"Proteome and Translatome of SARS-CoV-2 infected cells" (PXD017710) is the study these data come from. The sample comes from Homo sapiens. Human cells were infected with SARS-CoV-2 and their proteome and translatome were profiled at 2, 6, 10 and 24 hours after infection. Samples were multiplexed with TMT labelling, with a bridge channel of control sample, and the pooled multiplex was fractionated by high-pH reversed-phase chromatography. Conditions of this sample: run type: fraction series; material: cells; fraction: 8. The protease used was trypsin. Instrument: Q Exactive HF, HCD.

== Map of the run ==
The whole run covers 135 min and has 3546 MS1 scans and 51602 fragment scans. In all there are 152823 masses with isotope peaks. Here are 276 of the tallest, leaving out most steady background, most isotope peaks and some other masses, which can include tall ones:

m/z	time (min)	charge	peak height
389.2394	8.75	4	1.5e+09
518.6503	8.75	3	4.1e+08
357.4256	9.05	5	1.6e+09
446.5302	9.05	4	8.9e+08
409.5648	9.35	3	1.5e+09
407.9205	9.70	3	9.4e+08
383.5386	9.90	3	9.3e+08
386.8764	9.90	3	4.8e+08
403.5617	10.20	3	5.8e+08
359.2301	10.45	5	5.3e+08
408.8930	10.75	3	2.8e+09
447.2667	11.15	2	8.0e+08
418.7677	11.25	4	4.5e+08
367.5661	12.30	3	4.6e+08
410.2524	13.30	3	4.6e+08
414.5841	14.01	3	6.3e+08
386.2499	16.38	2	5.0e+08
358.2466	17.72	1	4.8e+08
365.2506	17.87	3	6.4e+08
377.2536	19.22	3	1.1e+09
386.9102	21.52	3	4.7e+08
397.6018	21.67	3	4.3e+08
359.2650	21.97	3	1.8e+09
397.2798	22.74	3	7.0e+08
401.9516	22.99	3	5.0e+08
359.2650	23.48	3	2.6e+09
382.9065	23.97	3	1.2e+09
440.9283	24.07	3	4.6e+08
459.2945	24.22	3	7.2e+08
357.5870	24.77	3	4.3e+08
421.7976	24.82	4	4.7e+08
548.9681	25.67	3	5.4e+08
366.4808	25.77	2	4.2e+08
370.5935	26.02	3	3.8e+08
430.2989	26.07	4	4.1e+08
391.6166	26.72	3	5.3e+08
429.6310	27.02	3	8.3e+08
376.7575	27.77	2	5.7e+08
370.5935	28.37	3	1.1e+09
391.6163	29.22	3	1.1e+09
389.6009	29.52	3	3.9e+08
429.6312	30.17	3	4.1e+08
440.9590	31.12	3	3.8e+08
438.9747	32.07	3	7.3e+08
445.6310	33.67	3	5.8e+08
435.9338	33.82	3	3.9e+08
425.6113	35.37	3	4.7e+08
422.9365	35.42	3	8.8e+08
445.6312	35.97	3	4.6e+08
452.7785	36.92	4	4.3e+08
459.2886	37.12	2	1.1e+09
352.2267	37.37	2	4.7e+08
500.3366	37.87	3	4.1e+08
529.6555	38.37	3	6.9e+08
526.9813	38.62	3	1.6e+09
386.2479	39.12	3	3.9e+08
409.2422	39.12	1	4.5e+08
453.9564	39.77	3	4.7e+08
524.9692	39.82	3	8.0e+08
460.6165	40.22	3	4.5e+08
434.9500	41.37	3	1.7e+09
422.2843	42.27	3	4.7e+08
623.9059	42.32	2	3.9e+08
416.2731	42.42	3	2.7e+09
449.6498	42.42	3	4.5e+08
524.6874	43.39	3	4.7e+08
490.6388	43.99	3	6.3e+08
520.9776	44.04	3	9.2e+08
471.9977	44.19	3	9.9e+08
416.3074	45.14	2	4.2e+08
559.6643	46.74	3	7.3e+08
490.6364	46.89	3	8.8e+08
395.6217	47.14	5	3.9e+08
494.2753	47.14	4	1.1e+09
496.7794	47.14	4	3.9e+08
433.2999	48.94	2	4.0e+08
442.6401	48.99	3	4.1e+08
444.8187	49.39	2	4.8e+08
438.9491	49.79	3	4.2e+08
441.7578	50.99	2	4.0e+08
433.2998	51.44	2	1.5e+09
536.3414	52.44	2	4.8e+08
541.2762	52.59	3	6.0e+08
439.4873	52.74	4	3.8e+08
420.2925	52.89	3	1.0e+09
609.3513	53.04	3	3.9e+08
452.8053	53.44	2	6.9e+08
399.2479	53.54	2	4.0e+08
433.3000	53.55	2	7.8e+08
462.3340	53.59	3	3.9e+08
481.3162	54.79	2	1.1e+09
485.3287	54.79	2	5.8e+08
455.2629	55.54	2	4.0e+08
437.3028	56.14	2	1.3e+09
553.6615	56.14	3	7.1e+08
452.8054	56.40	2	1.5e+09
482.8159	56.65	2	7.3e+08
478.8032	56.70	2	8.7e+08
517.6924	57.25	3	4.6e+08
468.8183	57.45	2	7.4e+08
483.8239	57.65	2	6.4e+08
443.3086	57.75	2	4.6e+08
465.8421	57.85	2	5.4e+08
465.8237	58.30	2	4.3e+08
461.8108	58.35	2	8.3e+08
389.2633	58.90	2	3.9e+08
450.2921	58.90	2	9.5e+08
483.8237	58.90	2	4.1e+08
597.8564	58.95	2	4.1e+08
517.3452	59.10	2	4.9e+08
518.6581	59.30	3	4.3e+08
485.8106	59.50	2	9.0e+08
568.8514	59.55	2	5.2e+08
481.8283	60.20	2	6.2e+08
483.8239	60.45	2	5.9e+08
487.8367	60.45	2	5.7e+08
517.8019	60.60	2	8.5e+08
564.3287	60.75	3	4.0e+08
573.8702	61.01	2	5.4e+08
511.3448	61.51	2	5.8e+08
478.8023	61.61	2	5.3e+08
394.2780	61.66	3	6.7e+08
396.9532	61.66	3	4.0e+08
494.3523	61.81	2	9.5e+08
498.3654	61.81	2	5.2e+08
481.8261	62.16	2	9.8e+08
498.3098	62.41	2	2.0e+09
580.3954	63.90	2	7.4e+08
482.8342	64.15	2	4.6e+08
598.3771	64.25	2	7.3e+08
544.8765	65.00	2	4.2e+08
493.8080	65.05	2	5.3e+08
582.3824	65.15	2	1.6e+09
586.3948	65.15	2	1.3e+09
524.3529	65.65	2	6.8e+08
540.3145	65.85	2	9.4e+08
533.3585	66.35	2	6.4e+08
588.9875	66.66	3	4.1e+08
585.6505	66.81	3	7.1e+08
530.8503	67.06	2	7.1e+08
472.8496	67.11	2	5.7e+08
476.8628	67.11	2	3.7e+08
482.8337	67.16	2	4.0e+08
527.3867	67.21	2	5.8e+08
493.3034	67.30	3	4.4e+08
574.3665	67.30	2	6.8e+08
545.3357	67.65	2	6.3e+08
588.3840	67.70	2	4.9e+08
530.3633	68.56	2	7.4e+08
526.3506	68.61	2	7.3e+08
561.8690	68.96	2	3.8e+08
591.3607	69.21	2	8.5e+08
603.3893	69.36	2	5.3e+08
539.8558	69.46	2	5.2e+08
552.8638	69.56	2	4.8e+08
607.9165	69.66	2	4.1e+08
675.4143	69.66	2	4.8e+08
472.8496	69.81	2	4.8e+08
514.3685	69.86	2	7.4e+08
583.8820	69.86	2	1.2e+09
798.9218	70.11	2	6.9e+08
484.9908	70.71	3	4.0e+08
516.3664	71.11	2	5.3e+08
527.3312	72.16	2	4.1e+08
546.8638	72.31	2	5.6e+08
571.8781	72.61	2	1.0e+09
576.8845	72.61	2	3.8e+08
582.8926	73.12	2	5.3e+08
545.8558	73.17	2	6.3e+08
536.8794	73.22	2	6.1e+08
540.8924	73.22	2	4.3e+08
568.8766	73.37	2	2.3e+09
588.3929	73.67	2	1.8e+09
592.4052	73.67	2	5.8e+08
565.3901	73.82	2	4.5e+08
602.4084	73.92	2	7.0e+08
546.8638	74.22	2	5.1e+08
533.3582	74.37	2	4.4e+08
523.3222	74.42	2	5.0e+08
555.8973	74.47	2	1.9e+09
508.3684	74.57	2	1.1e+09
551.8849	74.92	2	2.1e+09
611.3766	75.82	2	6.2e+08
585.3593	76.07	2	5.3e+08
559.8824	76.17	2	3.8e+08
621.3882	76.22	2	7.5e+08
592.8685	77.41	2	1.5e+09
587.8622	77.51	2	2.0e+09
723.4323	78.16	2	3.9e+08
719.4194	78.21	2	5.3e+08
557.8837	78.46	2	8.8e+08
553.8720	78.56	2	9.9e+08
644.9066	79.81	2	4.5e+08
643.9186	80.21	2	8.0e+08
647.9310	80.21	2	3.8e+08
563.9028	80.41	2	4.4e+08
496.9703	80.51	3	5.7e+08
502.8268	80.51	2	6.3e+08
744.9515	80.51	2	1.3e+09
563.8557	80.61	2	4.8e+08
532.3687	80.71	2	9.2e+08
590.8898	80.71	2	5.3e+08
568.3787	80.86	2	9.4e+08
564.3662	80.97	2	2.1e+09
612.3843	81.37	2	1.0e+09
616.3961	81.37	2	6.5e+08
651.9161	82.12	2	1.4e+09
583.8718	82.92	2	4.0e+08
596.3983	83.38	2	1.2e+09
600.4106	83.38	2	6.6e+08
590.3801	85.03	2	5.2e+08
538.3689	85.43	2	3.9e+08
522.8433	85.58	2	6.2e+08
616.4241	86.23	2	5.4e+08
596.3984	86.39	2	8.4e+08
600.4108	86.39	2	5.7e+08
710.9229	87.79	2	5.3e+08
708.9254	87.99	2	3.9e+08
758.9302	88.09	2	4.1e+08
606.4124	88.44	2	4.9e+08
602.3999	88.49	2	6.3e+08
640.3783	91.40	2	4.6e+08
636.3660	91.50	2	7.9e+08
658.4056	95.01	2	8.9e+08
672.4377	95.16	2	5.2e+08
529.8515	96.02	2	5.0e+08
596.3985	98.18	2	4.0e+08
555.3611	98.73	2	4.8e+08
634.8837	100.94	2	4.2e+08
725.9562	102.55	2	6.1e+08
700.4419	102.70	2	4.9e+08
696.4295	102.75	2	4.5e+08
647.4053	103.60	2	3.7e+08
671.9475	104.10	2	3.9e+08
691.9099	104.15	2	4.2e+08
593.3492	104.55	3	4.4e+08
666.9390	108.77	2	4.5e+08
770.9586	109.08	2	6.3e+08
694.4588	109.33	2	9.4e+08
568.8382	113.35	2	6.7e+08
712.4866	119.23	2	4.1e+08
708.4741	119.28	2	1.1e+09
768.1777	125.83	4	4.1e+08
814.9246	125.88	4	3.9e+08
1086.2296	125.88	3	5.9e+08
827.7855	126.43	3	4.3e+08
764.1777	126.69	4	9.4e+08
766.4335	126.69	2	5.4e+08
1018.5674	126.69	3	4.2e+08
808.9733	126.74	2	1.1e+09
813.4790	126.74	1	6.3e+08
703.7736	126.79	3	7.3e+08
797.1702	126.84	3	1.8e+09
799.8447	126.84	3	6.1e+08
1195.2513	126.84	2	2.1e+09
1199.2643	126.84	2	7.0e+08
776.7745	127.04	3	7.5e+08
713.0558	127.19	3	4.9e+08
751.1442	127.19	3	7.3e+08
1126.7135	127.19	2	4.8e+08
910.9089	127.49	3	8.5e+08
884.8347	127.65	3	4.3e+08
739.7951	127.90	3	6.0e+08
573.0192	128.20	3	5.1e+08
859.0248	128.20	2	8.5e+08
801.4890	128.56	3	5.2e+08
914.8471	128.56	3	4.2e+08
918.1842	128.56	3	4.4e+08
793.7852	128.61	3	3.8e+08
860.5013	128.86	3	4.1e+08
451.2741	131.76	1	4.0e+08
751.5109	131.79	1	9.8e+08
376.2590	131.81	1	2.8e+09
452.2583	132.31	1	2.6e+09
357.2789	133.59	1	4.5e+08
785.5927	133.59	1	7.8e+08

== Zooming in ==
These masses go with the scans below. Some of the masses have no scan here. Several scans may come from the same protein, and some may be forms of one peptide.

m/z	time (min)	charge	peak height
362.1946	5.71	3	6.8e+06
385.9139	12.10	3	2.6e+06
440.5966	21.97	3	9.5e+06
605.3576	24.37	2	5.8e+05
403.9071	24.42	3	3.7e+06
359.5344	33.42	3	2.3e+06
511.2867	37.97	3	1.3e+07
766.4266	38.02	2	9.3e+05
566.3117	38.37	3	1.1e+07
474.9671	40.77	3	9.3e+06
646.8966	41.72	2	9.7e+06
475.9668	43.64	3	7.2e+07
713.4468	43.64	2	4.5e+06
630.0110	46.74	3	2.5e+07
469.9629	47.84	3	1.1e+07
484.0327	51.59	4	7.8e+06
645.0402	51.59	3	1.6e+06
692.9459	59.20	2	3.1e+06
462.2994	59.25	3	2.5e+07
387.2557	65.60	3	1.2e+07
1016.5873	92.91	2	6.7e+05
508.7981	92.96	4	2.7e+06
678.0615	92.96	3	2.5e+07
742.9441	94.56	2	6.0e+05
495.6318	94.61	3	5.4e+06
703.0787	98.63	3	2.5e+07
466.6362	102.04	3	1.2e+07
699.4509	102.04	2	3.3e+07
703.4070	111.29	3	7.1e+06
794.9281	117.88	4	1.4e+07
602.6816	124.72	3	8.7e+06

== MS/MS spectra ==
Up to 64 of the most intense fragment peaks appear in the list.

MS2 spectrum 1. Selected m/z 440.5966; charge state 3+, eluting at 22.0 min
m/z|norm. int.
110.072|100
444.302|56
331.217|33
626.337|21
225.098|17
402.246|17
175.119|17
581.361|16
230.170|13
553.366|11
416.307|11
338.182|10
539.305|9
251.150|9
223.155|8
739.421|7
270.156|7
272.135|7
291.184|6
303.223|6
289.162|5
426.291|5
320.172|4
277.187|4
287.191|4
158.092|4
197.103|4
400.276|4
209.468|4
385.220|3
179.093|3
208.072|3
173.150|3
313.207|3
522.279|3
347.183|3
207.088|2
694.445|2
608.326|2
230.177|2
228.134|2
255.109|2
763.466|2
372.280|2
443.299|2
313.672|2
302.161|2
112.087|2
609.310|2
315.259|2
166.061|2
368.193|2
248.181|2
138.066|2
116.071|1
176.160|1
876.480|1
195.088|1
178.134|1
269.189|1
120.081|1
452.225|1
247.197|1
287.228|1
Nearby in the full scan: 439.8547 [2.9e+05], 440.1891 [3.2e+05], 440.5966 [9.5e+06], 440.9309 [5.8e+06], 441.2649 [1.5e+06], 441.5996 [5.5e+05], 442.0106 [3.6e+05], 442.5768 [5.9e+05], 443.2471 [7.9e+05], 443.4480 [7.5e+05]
Best hit: [TMT6plex]-TLHLSHLNR
Probability correct: 99%
Other candidates: -
Fragment assignments:
110.07	imm. H
444.30	b2
331.22	b1
626.34	y5
225.10	int SH
402.25	y3
175.12	y1
581.36	b3
230.17	cleaved tag
553.37	a3
416.31	a2
338.18	int HLS
539.31	y4
251.15	int LH
223.16	int LH-CO
739.42	y6
270.16	y4^2
272.14	y2-NH3
291.18	b3^2
303.22	a1
289.16	y2
426.29	b2-H2O
320.17	int HLS-H2O
158.09	y1-NH3
197.10	int SH-CO
385.22	y3-NH3
522.28	y4-NH3
207.09	int SH-H2O
694.45	b4
608.33	y5-H2O
228.13	int LN
763.47	b5-H2O
313.67	y5^2
112.09	imm. R-NH3
609.31	y5-NH3
876.48	y7
452.23	int SHLN

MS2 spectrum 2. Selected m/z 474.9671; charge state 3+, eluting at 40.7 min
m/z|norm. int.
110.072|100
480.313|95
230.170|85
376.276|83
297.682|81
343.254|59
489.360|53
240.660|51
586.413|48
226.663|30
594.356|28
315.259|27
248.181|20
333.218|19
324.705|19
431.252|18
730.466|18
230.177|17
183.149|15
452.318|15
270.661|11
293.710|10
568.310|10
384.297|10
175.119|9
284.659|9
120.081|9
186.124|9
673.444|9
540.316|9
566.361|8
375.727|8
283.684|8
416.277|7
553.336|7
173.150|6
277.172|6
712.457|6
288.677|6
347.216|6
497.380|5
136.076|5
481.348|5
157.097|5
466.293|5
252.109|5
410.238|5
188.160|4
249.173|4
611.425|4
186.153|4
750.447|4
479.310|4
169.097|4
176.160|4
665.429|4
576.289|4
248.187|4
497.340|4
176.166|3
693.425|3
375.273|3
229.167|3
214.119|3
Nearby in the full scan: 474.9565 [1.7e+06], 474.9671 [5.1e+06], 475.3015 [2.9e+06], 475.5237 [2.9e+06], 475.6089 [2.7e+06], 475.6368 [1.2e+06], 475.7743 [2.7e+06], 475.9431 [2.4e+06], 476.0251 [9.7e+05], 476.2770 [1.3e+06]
Best hit: [TMT6plex]-IHNVGSPLK[TMT6plex]
Probability correct: 99%
Other candidates: -
Fragment assignments:
110.07	imm. H
480.31	b2
230.17	cleaved tag
376.28	y1
297.68	b3^2
343.25	b1
489.36	y2
240.66	b2^2
586.41	y3
594.36	b3
315.26	a1
730.47	y5
452.32	a2
293.71	y3^2
186.12	int NV-CO
673.44	y4
566.36	a3
375.73	b5^2
712.46	y5-H2O
288.68	b3-H2O^2
347.22	b4^2
157.10	int VG
252.11	int HN
410.24	b6-H2O^2
750.45	b5
665.43	a4
693.43	b4
214.12	int NV

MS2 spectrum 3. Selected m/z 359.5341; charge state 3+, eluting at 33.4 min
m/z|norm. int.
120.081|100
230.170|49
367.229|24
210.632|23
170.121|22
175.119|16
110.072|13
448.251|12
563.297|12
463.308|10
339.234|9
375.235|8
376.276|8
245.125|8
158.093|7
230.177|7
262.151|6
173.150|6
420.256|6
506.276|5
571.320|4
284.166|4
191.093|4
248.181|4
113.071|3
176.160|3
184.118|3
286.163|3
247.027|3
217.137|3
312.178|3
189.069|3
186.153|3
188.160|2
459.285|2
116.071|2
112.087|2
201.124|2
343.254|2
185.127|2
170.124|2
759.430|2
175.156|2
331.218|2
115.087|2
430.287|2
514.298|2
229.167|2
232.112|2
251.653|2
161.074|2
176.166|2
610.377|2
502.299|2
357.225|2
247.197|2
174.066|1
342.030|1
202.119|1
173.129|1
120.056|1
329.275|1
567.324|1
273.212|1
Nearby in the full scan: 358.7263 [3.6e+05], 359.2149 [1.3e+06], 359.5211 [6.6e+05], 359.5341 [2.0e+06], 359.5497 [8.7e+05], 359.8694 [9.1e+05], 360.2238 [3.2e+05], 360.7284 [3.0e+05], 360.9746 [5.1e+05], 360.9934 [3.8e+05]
Best hit: [TMT6plex]-HFGMLSR
Probability correct: 99%
Other candidates: -
Fragment assignments:
120.08	imm. F
230.17	cleaved tag
367.23	b1
175.12	y1
110.07	imm. H
563.30	y5
339.23	a1
375.24	y3
245.13	y2-NH3
158.09	y1-NH3
262.15	y2
506.28	y4
571.32	b3
184.12	b1^2
286.16	b3^2
189.07	int GM
112.09	imm. R-NH3
201.12	int LS
514.30	b2
161.07	int GM-CO
357.23	y3-H2O
173.13	int LS-CO

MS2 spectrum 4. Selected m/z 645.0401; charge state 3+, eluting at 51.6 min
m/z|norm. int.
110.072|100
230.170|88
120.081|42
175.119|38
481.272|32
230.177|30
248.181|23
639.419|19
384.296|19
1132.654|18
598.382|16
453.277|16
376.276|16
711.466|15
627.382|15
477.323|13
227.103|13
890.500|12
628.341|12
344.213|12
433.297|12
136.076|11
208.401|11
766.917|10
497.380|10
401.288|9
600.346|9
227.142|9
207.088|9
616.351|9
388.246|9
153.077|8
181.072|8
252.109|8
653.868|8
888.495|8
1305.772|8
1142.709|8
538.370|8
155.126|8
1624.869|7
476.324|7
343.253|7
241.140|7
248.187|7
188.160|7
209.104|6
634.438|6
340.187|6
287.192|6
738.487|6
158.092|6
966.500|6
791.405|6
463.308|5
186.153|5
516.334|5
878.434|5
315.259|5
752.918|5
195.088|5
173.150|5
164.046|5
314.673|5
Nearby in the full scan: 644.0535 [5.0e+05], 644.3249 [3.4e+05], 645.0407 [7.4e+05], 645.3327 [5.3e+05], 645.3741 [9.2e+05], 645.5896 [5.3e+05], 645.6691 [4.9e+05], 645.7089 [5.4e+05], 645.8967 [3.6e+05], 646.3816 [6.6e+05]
Best hit: [TMT6plex]-GGHFYSAK[TMT6plex]PEILR
Probability correct: 99%
Other candidates: -
Fragment assignments:
110.07	imm. H
230.17	cleaved tag
120.08	imm. F
175.12	y1
481.27	b3
453.28	a3
627.38	y5
227.10	int PE
628.34	b4
344.21	b2
136.08	imm. Y
766.92	b10^2
401.29	y3
600.35	a4
653.87	b8^2
1305.77	y9
1142.71	y8
241.14	b3^2
340.19	int PEI
287.19	b1
158.09	y1-NH3
791.41	b5
516.33	int SAK[TMT6plex]
878.43	b6
195.09	int GH
314.67	b4^2

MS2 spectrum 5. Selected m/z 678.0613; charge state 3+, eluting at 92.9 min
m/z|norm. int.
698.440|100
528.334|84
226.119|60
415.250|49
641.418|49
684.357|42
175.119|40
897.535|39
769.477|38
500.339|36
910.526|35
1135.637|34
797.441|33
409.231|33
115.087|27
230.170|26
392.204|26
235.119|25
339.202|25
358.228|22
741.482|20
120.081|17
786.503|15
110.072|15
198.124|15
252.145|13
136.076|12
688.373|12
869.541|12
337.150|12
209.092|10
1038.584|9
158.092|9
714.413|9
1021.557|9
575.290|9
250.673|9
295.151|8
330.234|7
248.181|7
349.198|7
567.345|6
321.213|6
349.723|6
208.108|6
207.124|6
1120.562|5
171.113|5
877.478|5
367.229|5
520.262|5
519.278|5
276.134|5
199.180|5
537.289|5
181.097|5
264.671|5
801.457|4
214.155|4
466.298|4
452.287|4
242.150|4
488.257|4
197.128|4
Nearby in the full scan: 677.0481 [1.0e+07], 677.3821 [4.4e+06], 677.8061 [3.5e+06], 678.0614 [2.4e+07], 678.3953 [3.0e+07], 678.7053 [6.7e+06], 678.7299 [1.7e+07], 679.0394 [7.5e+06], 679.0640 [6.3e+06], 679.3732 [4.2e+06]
Best hit: [TMT6plex]-QGILGAQPQLIFQPHR
Probability correct: 99%
Other candidates: -
Fragment assignments:
698.44	b5
528.33	b3
226.12	int QP
415.25	b2
641.42	b4
684.36	y5
175.12	y1
897.54	b7
769.48	b6
500.34	a3
910.53	y7
1135.64	y9
797.44	y6
409.23	y3
230.17	cleaved tag
392.20	y3-NH3
235.12	int PH
339.20	int PQL
358.23	b1
741.48	a6
120.08	imm. F
110.07	imm. H
198.12	int QP-CO
869.54	a7
1038.58	y8
158.09	y1-NH3
1021.56	y8-NH3
295.15	y2-NH3
330.23	a1
207.12	int PH-CO
171.11	int GI
520.26	y4-NH3
519.28	y4-H2O
276.13	int FQ
537.29	y4
214.16	int QL-CO
452.29	int PQLI
242.15	int QL

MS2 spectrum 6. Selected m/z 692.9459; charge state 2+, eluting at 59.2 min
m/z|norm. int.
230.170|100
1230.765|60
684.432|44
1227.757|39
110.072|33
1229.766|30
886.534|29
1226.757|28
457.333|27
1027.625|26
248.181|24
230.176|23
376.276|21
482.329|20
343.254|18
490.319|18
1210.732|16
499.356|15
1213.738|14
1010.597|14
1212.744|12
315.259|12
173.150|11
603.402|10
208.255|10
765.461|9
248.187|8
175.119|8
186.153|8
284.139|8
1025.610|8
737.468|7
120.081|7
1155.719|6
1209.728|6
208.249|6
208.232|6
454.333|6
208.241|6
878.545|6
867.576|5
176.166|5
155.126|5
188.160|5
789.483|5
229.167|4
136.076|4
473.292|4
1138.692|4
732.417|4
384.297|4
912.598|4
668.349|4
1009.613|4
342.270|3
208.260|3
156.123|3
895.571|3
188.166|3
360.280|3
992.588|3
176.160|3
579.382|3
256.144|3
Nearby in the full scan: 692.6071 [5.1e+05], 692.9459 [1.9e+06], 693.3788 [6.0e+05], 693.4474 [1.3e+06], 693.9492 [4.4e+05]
Best hit: [TMT6plex]-IRPWINK[TMT6plex]
Probability correct: 99%
Other candidates: -
Fragment assignments:
230.17	cleaved tag
684.43	prec-NH3^2
886.53	y5
376.28	y1
482.33	b2-NH3
343.25	b1
490.32	y2
499.36	b2
315.26	a1
603.40	y3
765.46	b4-NH3
1025.61	y6-NH3
878.55	b5-NH3
867.58	a5
789.48	y4
473.29	y2-NH3
1009.61	b6
895.57	b5
992.59	b6-NH3
579.38	b3-NH3

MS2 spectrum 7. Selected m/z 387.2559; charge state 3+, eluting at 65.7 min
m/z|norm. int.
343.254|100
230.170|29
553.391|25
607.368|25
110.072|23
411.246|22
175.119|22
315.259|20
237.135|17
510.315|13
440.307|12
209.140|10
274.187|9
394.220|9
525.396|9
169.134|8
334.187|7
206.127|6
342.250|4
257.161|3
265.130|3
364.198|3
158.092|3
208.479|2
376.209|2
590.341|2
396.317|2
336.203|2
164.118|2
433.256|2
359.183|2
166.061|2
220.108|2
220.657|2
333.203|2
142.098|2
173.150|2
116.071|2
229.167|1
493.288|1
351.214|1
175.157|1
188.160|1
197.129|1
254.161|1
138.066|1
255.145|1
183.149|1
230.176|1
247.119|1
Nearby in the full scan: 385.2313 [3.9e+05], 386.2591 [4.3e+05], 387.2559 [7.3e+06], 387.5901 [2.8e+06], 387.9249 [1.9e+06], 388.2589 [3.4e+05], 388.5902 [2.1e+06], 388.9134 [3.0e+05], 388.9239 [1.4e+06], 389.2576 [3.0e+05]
Best hit: [TMT6plex]-LPLPVHVR
Probability correct: 99%
Other candidates: -
Fragment assignments:
343.25	b1
230.17	cleaved tag
553.39	b3
607.37	y5
110.07	imm. H
411.25	y3
175.12	y1
315.26	a1
237.14	int VH
510.32	y4
440.31	b2
209.14	int VH-CO
274.19	y2
394.22	y3-NH3
525.40	a3
169.13	int PV-CO
334.19	int PVH
206.13	y3^2
257.16	y2-NH3
158.09	y1-NH3
590.34	y5-NH3
336.20	int VHV
433.26	int PVHV
493.29	y4-NH3
197.13	int PV

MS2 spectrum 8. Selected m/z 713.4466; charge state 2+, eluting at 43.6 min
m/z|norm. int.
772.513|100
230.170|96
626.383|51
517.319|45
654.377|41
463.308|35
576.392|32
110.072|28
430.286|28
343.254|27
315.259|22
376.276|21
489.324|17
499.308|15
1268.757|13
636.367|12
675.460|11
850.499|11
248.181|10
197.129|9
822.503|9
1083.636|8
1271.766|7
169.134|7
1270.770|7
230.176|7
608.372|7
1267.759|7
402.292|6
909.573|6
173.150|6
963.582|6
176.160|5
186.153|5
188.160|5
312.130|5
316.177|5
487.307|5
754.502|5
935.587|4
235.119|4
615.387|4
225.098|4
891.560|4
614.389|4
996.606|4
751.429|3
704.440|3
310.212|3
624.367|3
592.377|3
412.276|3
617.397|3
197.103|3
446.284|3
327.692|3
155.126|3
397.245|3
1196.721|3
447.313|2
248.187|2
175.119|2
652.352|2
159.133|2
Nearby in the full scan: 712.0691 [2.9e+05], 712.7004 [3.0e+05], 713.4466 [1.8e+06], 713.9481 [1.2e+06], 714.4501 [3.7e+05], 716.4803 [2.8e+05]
Best hit: [TMT6plex]-LSSHPVLSK[TMT6plex]
Probability correct: 99%
Other candidates: -
Fragment assignments:
772.51	y5
230.17	cleaved tag
626.38	a4
517.32	b3
654.38	b4
463.31	y2
576.39	y3
110.07	imm. H
430.29	b2
343.25	b1
315.26	a1
376.28	y1
489.32	a3
499.31	b3-H2O
636.37	b4-H2O
675.46	y4
850.50	b6
197.13	int PV
822.50	a6
1083.64	y8
169.13	int PV-CO
402.29	a2
909.57	y6
963.58	b7
312.13	int SSH
754.50	y5-H2O
935.59	a7
235.12	int HP
225.10	int SH
891.56	y6-H2O
996.61	y7
751.43	b5
704.44	prec-H2O^2
310.21	int PVL
412.28	b2-H2O
197.10	int SH-CO
446.28	y2-NH3
327.69	b4^2
397.25	int PVLS

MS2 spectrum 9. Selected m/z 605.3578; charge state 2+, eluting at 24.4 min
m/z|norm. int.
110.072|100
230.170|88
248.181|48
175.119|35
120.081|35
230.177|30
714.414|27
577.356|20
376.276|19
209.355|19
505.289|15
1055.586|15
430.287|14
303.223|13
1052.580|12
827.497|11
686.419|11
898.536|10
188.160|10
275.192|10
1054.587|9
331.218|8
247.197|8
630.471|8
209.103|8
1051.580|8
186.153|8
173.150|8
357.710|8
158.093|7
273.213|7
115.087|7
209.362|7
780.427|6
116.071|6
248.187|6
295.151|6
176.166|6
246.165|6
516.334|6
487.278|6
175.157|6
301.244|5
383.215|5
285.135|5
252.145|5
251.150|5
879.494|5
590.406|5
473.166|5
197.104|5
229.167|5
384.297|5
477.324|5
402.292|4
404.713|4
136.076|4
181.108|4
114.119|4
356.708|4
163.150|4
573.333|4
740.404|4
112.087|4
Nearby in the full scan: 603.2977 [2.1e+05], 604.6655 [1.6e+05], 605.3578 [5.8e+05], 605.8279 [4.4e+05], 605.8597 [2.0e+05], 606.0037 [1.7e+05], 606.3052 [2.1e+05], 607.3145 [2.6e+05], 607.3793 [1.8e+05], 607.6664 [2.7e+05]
Best hit: [TMT6plex]-TVFHLAHR
Probability correct: 99%
Other candidates: -
Fragment assignments:
110.07	imm. H
230.17	cleaved tag
175.12	y1
120.08	imm. F
714.41	b4
577.36	b3
430.29	b2
303.22	a1
827.50	b5
686.42	a4
898.54	b6
331.22	b1
357.71	b4^2
158.09	y1-NH3
780.43	y6
295.15	y2-NH3
383.22	y3
879.49	y7
402.29	a2
112.09	imm. R-NH3

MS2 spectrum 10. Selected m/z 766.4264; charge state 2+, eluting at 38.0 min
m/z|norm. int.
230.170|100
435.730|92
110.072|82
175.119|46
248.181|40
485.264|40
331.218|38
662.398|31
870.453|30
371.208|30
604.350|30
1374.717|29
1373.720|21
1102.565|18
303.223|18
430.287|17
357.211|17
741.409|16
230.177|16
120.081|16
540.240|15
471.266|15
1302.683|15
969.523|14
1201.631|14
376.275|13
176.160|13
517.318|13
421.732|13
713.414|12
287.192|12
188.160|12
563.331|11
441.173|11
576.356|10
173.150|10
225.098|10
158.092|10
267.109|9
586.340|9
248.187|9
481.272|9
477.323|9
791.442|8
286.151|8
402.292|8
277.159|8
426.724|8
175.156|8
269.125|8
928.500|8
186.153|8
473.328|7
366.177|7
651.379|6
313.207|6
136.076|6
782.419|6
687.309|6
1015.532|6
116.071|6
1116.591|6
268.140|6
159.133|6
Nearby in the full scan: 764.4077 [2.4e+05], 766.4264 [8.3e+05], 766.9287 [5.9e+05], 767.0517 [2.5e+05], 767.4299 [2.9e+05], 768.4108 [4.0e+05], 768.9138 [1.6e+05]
Best hit: [TMT6plex]-TVSSHEVFLQR
Probability correct: 99%
Other candidates: -
Fragment assignments:
230.17	cleaved tag
435.73	b6^2
110.07	imm. H
175.12	y1
485.26	b7^2
331.22	b1
662.40	y5
870.45	b6
371.21	b5^2
604.35	b4
1102.57	y9
303.22	a1
430.29	b2
741.41	b5
120.08	imm. F
969.52	b7
1201.63	y10
517.32	b3
713.41	a5
563.33	y4
441.17	int SSHE
576.36	a4
225.10	int SH
158.09	y1-NH3
267.11	int HE
586.34	b4-H2O
791.44	y6
286.15	y2-NH3
402.29	a2
426.72	b6-H2O^2
928.50	y7
366.18	int HEV
1015.53	y8
1116.59	b8

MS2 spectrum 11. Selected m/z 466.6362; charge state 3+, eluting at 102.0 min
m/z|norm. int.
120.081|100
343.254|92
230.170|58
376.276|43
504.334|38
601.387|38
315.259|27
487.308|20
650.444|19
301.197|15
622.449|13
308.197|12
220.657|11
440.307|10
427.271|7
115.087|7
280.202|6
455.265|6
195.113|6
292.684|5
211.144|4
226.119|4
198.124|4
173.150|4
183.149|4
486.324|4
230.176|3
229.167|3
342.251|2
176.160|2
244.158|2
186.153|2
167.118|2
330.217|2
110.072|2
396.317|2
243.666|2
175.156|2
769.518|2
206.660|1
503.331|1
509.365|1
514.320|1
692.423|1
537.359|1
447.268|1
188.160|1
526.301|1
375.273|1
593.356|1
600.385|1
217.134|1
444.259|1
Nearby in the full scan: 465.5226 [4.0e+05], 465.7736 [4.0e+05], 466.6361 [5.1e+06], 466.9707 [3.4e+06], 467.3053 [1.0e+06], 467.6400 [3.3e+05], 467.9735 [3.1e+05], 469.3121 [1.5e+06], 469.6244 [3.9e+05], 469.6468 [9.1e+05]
Best hit: [TMT6plex]-IPPLFPQK[TMT6plex]
Probability correct: 99%
Other candidates: -
Fragment assignments:
120.08	imm. F
343.25	b1
230.17	cleaved tag
376.28	y1
504.33	y2
601.39	y3
315.26	a1
487.31	y2-NH3
650.44	b4
301.20	y3^2
622.45	a4
308.20	int PPL
440.31	b2
455.27	int PPLF
195.11	int PP
292.68	y3-NH3^2
211.14	int PL
226.12	int PQ
198.12	int PQ-CO
183.15	int PL-CO
486.32	y2-H2O
244.16	y2-NH3^2
167.12	int PP-CO
509.37	a3
537.36	b3

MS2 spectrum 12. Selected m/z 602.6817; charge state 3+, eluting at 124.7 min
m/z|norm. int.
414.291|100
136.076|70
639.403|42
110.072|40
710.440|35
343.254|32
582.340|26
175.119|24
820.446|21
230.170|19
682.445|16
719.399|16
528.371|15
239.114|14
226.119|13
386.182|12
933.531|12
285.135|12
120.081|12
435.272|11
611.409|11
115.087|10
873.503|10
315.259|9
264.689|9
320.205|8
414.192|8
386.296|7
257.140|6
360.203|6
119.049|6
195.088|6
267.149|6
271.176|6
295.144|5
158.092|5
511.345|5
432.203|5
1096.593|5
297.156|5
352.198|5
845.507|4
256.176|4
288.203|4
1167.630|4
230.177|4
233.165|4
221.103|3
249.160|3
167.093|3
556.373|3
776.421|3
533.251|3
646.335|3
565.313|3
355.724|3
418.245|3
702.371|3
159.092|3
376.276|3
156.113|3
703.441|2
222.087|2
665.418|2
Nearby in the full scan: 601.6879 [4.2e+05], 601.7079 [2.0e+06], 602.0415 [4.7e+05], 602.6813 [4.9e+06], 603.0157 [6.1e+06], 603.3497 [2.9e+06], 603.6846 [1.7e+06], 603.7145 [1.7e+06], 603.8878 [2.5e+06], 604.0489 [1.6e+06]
Best hit: [TMT6plex]-LAPQAYLTHFFLR
Probability correct: 99%
Other candidates: -
Fragment assignments:
414.29	b2
136.08	imm. Y
639.40	b4
110.07	imm. H
710.44	b5
343.25	b1
582.34	y4
175.12	y1
820.45	y6
230.17	cleaved tag
682.45	a5
719.40	y5
239.11	int TH
226.12	int PQ
386.18	int THF
933.53	y7
285.14	int HF
120.08	imm. F
435.27	y3
611.41	a4
873.50	b6
315.26	a1
386.30	a2
257.14	int HF-CO
360.20	y5^2
267.15	int FF-CO
271.18	y2-NH3
295.14	int FF
158.09	y1-NH3
511.35	b3
432.20	int HFF
1096.59	y8
297.16	int APQ
352.20	int LTH
845.51	a6
288.20	y2
1167.63	y9
221.10	int TH-H2O
533.25	int THFF
565.31	y4-NH3
418.25	y3-NH3
702.37	y5-NH3

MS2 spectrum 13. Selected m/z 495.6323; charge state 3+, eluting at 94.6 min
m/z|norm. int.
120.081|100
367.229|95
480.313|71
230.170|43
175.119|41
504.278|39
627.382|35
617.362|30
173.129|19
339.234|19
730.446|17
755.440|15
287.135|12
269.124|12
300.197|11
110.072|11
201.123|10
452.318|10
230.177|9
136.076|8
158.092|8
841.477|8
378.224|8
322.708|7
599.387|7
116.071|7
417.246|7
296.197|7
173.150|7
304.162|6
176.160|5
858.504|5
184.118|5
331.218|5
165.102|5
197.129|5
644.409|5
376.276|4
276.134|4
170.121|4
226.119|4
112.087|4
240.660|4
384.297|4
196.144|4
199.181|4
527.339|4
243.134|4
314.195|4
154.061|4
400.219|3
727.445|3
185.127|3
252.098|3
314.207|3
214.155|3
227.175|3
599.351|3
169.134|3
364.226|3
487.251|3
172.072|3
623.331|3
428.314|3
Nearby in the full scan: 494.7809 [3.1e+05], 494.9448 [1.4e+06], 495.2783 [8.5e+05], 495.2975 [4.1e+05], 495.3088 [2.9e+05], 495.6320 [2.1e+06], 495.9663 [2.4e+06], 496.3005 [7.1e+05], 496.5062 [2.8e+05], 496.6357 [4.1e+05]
Best hit: [TMT6plex]-HLFQLLSIER
Probability correct: 99%
Other candidates: -
Fragment assignments:
120.08	imm. F
367.23	b1
480.31	b2
230.17	cleaved tag
175.12	y1
504.28	y4
627.38	b3
617.36	y5
173.13	int LS-CO
339.23	a1
730.45	y6
755.44	b4
287.14	y2-NH3
110.07	imm. H
201.12	int LS
452.32	a2
158.09	y1-NH3
841.48	y7-NH3
378.22	b4^2
599.39	a3
417.25	y3
296.20	int LLS-H2O
304.16	y2
858.50	y7
184.12	b1^2
276.13	int FQ
112.09	imm. R-NH3
240.66	b2^2
199.18	int LL-CO
243.13	int IE
314.20	b3^2
400.22	y3-NH3
727.45	a4
314.21	int LLS
227.18	int LL
599.35	y5-H2O
487.25	y4-NH3

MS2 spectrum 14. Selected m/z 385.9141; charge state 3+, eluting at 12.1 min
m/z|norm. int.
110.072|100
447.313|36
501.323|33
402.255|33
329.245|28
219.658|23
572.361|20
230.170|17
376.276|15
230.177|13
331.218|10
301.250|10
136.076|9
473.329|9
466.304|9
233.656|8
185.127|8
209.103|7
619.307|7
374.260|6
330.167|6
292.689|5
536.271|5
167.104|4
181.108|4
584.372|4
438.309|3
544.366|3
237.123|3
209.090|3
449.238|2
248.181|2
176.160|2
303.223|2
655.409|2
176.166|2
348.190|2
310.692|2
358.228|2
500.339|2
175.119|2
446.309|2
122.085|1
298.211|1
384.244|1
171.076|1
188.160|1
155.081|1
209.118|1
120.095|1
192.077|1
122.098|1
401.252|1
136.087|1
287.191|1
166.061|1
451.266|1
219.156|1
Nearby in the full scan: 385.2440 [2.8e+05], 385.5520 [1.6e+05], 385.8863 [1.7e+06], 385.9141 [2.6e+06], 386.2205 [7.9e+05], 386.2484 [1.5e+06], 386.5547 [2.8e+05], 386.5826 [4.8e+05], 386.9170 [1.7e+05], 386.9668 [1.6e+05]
Best hit: [TMT6plex]-TAVAHAK[TMT6plex]
Probability correct: 99%
Other candidates: -
Fragment assignments:
110.07	imm. H
447.31	y2
501.32	b3
402.26	b2
572.36	b4
230.17	cleaved tag
376.28	y1
331.22	b1
473.33	a3
209.10	int AH
374.26	a2
292.69	y3^2
181.11	int AH-CO
584.37	y3
544.37	a4
303.22	a1
655.41	y4
384.24	b2-H2O

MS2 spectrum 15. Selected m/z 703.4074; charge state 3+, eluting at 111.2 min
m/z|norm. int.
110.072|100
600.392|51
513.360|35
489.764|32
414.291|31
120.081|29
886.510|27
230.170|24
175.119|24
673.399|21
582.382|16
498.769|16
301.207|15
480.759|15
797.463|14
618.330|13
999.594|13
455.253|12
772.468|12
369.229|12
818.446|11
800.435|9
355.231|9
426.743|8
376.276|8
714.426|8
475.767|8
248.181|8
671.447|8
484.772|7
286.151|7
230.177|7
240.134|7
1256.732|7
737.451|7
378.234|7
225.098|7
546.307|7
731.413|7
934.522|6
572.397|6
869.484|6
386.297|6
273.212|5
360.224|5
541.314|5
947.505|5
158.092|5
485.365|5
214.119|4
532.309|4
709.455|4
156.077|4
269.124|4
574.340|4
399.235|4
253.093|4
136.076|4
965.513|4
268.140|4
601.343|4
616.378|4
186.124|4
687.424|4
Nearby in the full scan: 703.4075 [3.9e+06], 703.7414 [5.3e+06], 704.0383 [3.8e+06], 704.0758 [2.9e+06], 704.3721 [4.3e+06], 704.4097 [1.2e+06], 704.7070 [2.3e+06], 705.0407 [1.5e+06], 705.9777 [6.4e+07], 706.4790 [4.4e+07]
Best hit: [TMT6plex]-ALVSHN[Deamidated]GSLINVGSLLQR
Probability correct: 99%
Other candidates: -
Fragment assignments:
110.07	imm. H
600.39	b4
513.36	b3
489.76	b8-H2O^2
414.29	b2
886.51	y8
230.17	cleaved tag
175.12	y1
673.40	y6
582.38	b4-H2O
498.77	b8^2
301.21	b1
999.59	y9
455.25	b7^2
772.47	y7
369.23	b5^2
355.23	int LLQ
426.74	b6^2
286.15	y2-NH3
1256.73	y12
737.45	b5
225.10	int SH
546.31	b9-H2O^2
572.40	a4
869.48	y8-NH3
386.30	a2
273.21	a1
360.22	b5-H2O^2
158.09	y1-NH3
485.37	a3
214.12	int NV
709.46	a5
399.24	y3-NH3
253.09	int HN[Deamidated]
616.38	y5
186.12	int NV-CO

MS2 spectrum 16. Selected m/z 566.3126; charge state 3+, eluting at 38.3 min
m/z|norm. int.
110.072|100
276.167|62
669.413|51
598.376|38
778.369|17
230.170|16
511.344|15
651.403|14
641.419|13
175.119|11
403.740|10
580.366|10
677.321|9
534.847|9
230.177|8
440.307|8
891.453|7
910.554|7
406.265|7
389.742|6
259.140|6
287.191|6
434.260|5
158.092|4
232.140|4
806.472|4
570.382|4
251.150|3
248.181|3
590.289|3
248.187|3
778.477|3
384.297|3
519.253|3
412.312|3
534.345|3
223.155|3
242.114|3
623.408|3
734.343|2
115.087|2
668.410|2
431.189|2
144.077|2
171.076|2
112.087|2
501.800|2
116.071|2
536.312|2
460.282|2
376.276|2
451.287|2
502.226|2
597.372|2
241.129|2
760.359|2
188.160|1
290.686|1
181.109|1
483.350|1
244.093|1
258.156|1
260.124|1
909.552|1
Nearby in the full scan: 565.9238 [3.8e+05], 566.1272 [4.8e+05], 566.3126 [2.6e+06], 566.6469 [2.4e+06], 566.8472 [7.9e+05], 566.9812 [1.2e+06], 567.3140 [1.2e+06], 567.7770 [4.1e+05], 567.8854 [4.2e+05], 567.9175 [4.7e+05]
Best hit: [TMT6plex]-PLASAHLTSAAGDTR
Probability correct: 99%
Other candidates: -
Fragment assignments:
110.07	imm. H
276.17	y2
669.41	b5
598.38	b4
778.37	y8
230.17	cleaved tag
511.34	b3
651.40	b5-H2O
641.42	a5
175.12	y1
403.74	b6^2
580.37	b4-H2O
677.32	y7
440.31	b2
891.45	y9
259.14	y2-NH3
158.09	y1-NH3
806.47	b6
570.38	a4
251.15	int HL
590.29	y6
778.48	a6
519.25	y5
412.31	a2
223.16	int HL-CO
242.11	int TSA-H2O
431.19	y4-NH3
112.09	imm. R-NH3
501.80	b8-H2O^2
460.28	b7^2
502.23	y5-NH3
760.36	y8-H2O
483.35	a3
244.09	int AGD
258.16	y2-H2O
260.12	int TSA

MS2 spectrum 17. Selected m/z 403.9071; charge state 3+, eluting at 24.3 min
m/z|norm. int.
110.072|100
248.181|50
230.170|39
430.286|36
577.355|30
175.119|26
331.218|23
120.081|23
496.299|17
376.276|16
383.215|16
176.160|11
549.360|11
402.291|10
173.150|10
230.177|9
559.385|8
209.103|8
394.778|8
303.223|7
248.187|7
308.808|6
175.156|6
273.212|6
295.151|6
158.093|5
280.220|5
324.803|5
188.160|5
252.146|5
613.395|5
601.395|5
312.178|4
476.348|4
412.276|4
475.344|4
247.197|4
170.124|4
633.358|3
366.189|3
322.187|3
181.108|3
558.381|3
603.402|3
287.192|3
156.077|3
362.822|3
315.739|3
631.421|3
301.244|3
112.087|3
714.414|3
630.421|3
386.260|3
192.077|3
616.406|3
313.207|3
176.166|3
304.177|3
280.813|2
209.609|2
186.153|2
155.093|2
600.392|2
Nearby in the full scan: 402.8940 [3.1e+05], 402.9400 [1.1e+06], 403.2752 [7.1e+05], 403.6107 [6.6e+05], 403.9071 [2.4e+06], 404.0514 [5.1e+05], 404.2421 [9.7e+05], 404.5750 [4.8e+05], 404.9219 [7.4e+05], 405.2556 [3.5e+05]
Same neutral mass as scan 9, at another charge and at about the same time. The peaks in common include scan 9's b1, b2, b3, b4, y1 and y3.
Best hit: [TMT6plex]-TVFHLAHR
Probability correct: 99%
Other candidates: -
Fragment assignments:
110.07	imm. H
230.17	cleaved tag
430.29	b2
577.36	b3
175.12	y1
331.22	b1
120.08	imm. F
496.30	y4
383.22	y3
549.36	a3
402.29	a2
209.10	int AH
303.22	a1
295.15	y2-NH3
158.09	y1-NH3
312.18	y2
412.28	b2-H2O
633.36	y5
366.19	y3-NH3
322.19	int HLA
181.11	int AH-CO
112.09	imm. R-NH3
714.41	b4

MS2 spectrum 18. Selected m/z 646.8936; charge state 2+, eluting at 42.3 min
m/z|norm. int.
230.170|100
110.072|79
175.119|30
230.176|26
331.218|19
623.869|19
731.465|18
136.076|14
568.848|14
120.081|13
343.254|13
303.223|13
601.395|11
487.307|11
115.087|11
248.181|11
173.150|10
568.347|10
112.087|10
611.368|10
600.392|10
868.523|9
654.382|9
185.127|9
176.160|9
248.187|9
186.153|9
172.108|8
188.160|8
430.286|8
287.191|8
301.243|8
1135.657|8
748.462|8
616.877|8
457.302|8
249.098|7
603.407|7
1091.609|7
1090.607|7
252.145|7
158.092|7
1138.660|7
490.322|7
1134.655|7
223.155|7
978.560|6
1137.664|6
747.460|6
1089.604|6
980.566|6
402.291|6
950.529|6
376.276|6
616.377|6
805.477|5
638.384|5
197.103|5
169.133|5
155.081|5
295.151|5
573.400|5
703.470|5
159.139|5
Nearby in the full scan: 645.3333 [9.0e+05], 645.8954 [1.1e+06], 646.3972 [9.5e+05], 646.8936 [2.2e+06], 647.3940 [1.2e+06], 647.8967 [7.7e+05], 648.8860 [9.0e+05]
Best hit: [TMT6plex]-LFLQHIHR
Probability correct: 99%
Other candidates: -
Fragment assignments:
230.17	cleaved tag
110.07	imm. H
175.12	y1
731.47	b4
120.08	imm. F
343.25	b1
112.09	imm. R-NH3
868.52	b5
603.41	b3
158.09	y1-NH3
490.32	b2
950.53	y7
638.38	prec-NH3^2
295.15	y2-NH3
703.47	a4

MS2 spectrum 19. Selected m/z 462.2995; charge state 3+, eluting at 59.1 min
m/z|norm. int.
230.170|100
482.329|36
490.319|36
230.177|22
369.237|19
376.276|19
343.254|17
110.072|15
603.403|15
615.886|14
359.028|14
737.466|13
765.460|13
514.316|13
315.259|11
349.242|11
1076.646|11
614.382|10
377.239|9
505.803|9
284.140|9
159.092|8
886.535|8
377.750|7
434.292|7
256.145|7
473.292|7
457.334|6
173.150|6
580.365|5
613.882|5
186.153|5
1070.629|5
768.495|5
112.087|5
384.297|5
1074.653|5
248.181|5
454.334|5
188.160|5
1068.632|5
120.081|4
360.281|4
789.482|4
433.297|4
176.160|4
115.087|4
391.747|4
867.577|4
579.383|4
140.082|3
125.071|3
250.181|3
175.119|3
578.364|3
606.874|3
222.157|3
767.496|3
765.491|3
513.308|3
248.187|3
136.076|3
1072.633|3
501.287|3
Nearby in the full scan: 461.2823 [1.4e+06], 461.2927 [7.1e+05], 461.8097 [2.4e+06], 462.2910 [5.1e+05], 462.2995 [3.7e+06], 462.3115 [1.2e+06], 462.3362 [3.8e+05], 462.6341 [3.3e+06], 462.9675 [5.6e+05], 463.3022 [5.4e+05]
Same neutral mass as scan 6, in a different charge state and at about the same time. Recurring here: that scan's b1, y1, y2, y3, y4 and y5.
Best hit: [TMT6plex]-IRPWINK[TMT6plex]
Probability correct: 99%
Other candidates: -
Fragment assignments:
230.17	cleaved tag
482.33	b2-NH3
490.32	y2
376.28	y1
343.25	b1
603.40	y3
765.46	b4-NH3
315.26	a1
159.09	imm. W
886.54	y5
473.29	y2-NH3
112.09	imm. R-NH3
789.48	y4
391.75	b4^2
579.38	b3-NH3
250.18	b2^2
513.31	y6-NH3^2

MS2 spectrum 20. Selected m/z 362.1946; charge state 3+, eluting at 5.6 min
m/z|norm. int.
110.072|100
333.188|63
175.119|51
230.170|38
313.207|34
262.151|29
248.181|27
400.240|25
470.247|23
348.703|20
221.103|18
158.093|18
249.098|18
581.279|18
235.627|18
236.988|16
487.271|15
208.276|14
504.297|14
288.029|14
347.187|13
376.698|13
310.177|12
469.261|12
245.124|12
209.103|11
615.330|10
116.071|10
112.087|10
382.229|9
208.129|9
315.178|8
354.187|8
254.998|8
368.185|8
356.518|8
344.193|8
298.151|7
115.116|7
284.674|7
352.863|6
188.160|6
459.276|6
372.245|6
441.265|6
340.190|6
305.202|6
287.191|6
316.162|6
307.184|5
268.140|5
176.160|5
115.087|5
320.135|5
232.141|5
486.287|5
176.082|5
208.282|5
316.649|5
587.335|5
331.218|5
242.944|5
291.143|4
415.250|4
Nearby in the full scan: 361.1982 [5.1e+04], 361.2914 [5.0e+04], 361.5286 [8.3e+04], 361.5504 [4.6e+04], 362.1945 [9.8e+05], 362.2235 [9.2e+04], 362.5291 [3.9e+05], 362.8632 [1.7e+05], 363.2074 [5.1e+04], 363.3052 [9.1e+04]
Best hit: [TMT6plex]-TS[Dehydrated]SQHASR
Probability correct: 70%
Other candidates: [TMT6plex]-T[Dehydrated]SSQHASR - 10%; [TMT6plex]-TSS[Dehydrated]QHASR - 5%
Fragment assignments for the leading candidate:
110.07	imm. H
333.19	y3
175.12	y1
230.17	cleaved tag
262.15	y2
400.24	b2
470.25	y4
158.09	y1-NH3
581.28	y5-NH3
235.63	y4^2
487.27	b3
376.70	b5^2
469.26	b3-H2O
245.12	y2-NH3
209.10	int HA
615.33	b4
112.09	imm. R-NH3
382.23	b2-H2O
315.18	y3-H2O
368.19	b5-NH3^2
356.52	prec-NH3^3
459.28	a3
372.25	a2
316.16	y3-NH3
587.34	a4
331.22	b1
291.14	y5-NH3^2

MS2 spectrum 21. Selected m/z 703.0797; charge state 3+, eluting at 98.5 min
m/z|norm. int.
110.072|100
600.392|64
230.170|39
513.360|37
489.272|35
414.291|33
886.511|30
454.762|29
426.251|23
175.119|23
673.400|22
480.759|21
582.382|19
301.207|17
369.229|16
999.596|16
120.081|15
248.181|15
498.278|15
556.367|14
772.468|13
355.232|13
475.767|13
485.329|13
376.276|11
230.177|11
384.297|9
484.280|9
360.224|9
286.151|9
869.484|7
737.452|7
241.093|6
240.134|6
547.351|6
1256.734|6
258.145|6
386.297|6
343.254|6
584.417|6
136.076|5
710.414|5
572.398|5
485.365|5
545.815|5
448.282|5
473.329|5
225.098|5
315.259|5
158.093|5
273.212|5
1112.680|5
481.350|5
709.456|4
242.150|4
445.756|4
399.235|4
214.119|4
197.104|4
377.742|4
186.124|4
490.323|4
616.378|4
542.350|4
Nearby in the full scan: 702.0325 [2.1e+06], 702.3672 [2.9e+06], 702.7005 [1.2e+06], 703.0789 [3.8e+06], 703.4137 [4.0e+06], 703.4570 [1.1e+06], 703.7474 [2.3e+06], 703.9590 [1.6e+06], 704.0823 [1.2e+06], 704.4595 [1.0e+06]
Compared with scan 15, this peptide measures about 0.98 Da lighter. Recurring here: that scan's b5^2, y1, y5, y6, y7, y8, y9 and y12. Moved by the same mass, divided by the ion's charge: scan 15's b6^2 to 426.25, b7^2 to 454.76, b8^2 to 498.28.
Best hit: [TMT6plex]-ALVSHNGSLINVGSLLQR
Probability correct: 99%
Other candidates: -
Fragment assignments:
110.07	imm. H
600.39	b4
230.17	cleaved tag
513.36	b3
489.27	b8-H2O^2
414.29	b2
886.51	y8
454.76	b7^2
426.25	b6^2
175.12	y1
673.40	y6
582.38	b4-H2O
301.21	b1
369.23	b5^2
999.60	y9
498.28	b8^2
772.47	y7
355.23	int LLQ
360.22	b5-H2O^2
286.15	y2-NH3
869.48	y8-NH3
737.45	b5
240.13	int GSL-H2O
1256.73	y12
258.15	int GSL
386.30	a2
572.40	a4
485.37	a3
545.82	b9-H2O^2
225.10	int SH
158.09	y1-NH3
273.21	a1
1112.68	y10
709.46	a5
242.15	int LQ
445.76	b7-H2O^2
399.24	y3-NH3
214.12	int NV
197.10	int SH-CO
186.12	int NV-CO
616.38	y5

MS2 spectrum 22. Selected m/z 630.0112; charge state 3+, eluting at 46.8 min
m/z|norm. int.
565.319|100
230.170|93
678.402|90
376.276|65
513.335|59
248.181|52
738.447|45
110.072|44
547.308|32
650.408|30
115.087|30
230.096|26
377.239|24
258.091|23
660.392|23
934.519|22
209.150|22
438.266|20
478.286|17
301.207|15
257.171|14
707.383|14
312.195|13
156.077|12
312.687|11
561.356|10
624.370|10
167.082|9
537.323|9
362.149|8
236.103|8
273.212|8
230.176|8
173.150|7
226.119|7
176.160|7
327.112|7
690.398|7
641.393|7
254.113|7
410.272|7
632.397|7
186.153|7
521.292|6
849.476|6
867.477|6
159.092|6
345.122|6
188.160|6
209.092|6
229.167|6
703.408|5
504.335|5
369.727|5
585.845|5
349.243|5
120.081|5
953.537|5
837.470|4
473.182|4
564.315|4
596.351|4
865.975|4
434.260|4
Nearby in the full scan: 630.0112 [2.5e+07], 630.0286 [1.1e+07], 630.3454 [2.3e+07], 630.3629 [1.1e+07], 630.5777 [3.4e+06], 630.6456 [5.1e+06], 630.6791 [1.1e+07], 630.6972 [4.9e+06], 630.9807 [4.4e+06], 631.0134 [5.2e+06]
Best hit: [TMT6plex]-FTSIPC[Carbamidomethyl]SQPQHK[TMT6plex]
Probability correct: 99%
Other candidates: -
Fragment assignments:
565.32	b3
230.17	cleaved tag
678.40	b4
376.28	y1
513.34	y2
738.45	y4
110.07	imm. H
547.31	b3-H2O
650.41	a4
230.10	int PC[Carbamidomethyl]-CO
377.24	b1
258.09	int PC[Carbamidomethyl]
660.39	b4-H2O
478.29	b2
257.17	y2^2
312.69	y3-NH3^2
624.37	y3-NH3
537.32	a3
226.12	int QP
327.11	int PC[Carbamidomethyl]S-H2O
641.39	y3
849.48	y5-NH3
345.12	int PC[Carbamidomethyl]S
369.73	y4^2
349.24	a1
120.08	imm. F
953.54	y6
473.18	int PC[Carbamidomethyl]SQ

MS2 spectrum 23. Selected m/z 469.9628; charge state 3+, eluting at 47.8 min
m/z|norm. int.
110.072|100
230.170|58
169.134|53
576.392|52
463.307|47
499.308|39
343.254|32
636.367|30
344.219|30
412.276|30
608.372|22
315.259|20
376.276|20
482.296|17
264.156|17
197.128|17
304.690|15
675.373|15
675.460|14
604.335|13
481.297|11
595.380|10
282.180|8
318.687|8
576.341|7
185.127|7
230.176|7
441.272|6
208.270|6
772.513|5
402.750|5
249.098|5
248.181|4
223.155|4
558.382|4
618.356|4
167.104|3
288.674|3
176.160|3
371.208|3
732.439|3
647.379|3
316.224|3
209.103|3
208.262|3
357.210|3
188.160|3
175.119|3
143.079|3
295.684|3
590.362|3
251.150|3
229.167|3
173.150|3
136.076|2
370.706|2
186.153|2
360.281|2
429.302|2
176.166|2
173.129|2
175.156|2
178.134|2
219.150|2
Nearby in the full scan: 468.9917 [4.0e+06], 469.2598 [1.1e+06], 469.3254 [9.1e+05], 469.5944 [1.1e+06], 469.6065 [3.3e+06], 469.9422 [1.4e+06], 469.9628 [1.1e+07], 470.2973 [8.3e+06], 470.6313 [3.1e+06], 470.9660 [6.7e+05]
Against scan 8, this peptide measures about 18.01 Da lighter. Shared peaks include scan 8's b1, y1, y2, y3, y4 and y5. Shifted by that mass, divided by the ion's charge: scan 8's b2 to 412.28, b3 to 499.31, b4 to 636.37, b4^2 to 318.69.
Best hit: [TMT6plex]-LS[Dehydrated]SHPVLSK[TMT6plex]
Probability correct: 80%
Other candidates: [TMT6plex]-LSS[Dehydrated]HPVLSK[TMT6plex] - 5%
Fragment assignments for the leading candidate:
110.07	imm. H
230.17	cleaved tag
169.13	int PV-CO
576.39	y3
463.31	y2
499.31	b3
343.25	b1
636.37	b4
412.28	b2
608.37	a4
315.26	a1
376.28	y1
197.13	int PV
675.46	y4
481.30	b3-H2O
318.69	b4^2
772.51	y5
223.16	y2-H2O^2
558.38	y3-H2O
618.36	b4-H2O

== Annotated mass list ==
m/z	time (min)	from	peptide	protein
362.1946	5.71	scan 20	[TMT6plex]-TS[Dehydrated]SQHASR (site uncertain)	GBF1
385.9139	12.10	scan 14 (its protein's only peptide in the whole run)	[TMT6plex]-TAVAHAK[TMT6plex]	MRPL22 (rests on one peptide)
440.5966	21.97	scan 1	[TMT6plex]-TLHLSHLNR	CCAR2
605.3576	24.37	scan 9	[TMT6plex]-TVFHLAHR	GBF1
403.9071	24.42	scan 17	[TMT6plex]-TVFHLAHR	GBF1
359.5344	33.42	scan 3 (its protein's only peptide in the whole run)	[TMT6plex]-HFGMLSR	CDC37L1 (rests on one peptide)
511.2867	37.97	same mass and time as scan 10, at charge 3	[TMT6plex]-TVSSHEVFLQR	SNX5
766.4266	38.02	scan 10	[TMT6plex]-TVSSHEVFLQR	SNX5
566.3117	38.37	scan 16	[TMT6plex]-PLASAHLTSAAGDTR	GBF1
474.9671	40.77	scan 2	[TMT6plex]-IHNVGSPLK[TMT6plex]	MSH6
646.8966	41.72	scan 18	[TMT6plex]-LFLQHIHR	ARHGAP35
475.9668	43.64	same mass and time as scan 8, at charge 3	[TMT6plex]-LSSHPVLSK[TMT6plex]	SNX5
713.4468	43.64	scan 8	[TMT6plex]-LSSHPVLSK[TMT6plex]	SNX5
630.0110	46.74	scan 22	[TMT6plex]-FTSIPC[Carbamidomethyl]SQPQHK[TMT6plex]	ARHGAP35
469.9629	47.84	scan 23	[TMT6plex]-LS[Dehydrated]SHPVLSK[TMT6plex] (site uncertain)	SNX5
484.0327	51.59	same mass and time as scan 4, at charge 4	[TMT6plex]-GGHFYSAK[TMT6plex]PEILR	MSH6
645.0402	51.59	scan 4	[TMT6plex]-GGHFYSAK[TMT6plex]PEILR	MSH6
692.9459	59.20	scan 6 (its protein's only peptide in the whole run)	[TMT6plex]-IRPWINK[TMT6plex]	RBM25 (rests on one peptide)
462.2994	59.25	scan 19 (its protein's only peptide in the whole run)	[TMT6plex]-IRPWINK[TMT6plex]	RBM25 (rests on one peptide)
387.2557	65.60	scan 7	[TMT6plex]-LPLPVHVR	TLCD1
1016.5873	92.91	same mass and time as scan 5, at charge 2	[TMT6plex]-QGILGAQPQLIFQPHR	CCAR2
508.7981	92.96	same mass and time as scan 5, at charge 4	[TMT6plex]-QGILGAQPQLIFQPHR	CCAR2
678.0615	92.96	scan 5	[TMT6plex]-QGILGAQPQLIFQPHR	CCAR2
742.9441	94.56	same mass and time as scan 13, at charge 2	[TMT6plex]-HLFQLLSIER	GBF1
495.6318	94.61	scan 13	[TMT6plex]-HLFQLLSIER	GBF1
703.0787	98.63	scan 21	[TMT6plex]-ALVSHNGSLINVGSLLQR	CCAR2
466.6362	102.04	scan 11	[TMT6plex]-IPPLFPQK[TMT6plex]	CCAR2
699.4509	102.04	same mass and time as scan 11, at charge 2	[TMT6plex]-IPPLFPQK[TMT6plex]	CCAR2
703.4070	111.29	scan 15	[TMT6plex]-ALVSHN[Deamidated]GSLINVGSLLQR	CCAR2
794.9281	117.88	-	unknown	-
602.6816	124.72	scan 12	[TMT6plex]-LAPQAYLTHFFLR	TLCD1

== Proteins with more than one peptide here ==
- Scans 1, 5, 11, 15 and 21: 4 peptides of Cell cycle and apoptosis regulator protein 2 (CCAR2, Q8N163). These scans cover residues 139-162, 172-180 and 801-818 of its 923 residues.
- Scans 2 and 4: 2 peptides of DNA mismatch repair protein Msh6 (MSH6, P52701). These scans cover residues 162-174 and 825-833 of its 1360 residues.
- Scans 7 and 12: 2 peptides of TLC domain-containing protein 1 (TLCD1, Q96CP7). These scans cover residues 29-36 and 184-196 of its 247 residues.
- Scans 8, 10 and 23: 2 peptides of Sorting nexin-5 (SNX5, Q9Y5X3). These scans cover residues 139-158 of its 404 residues.
- Scans 9, 13, 16, 17 and 20: 4 peptides of Golgi-specific brefeldin A-resistance guanine nucleotide exchange factor 1 (GBF1, Q92538). These scans cover residues 461-470, 1012-1019, 1465-1472 and 1736-1750 of its 1860 residues.
- Scans 18 and 22: 2 peptides of Rho GTPase-activating protein 35 (ARHGAP35, Q9NRY4). These scans cover residues 320-327 and 919-930 of its 1499 residues.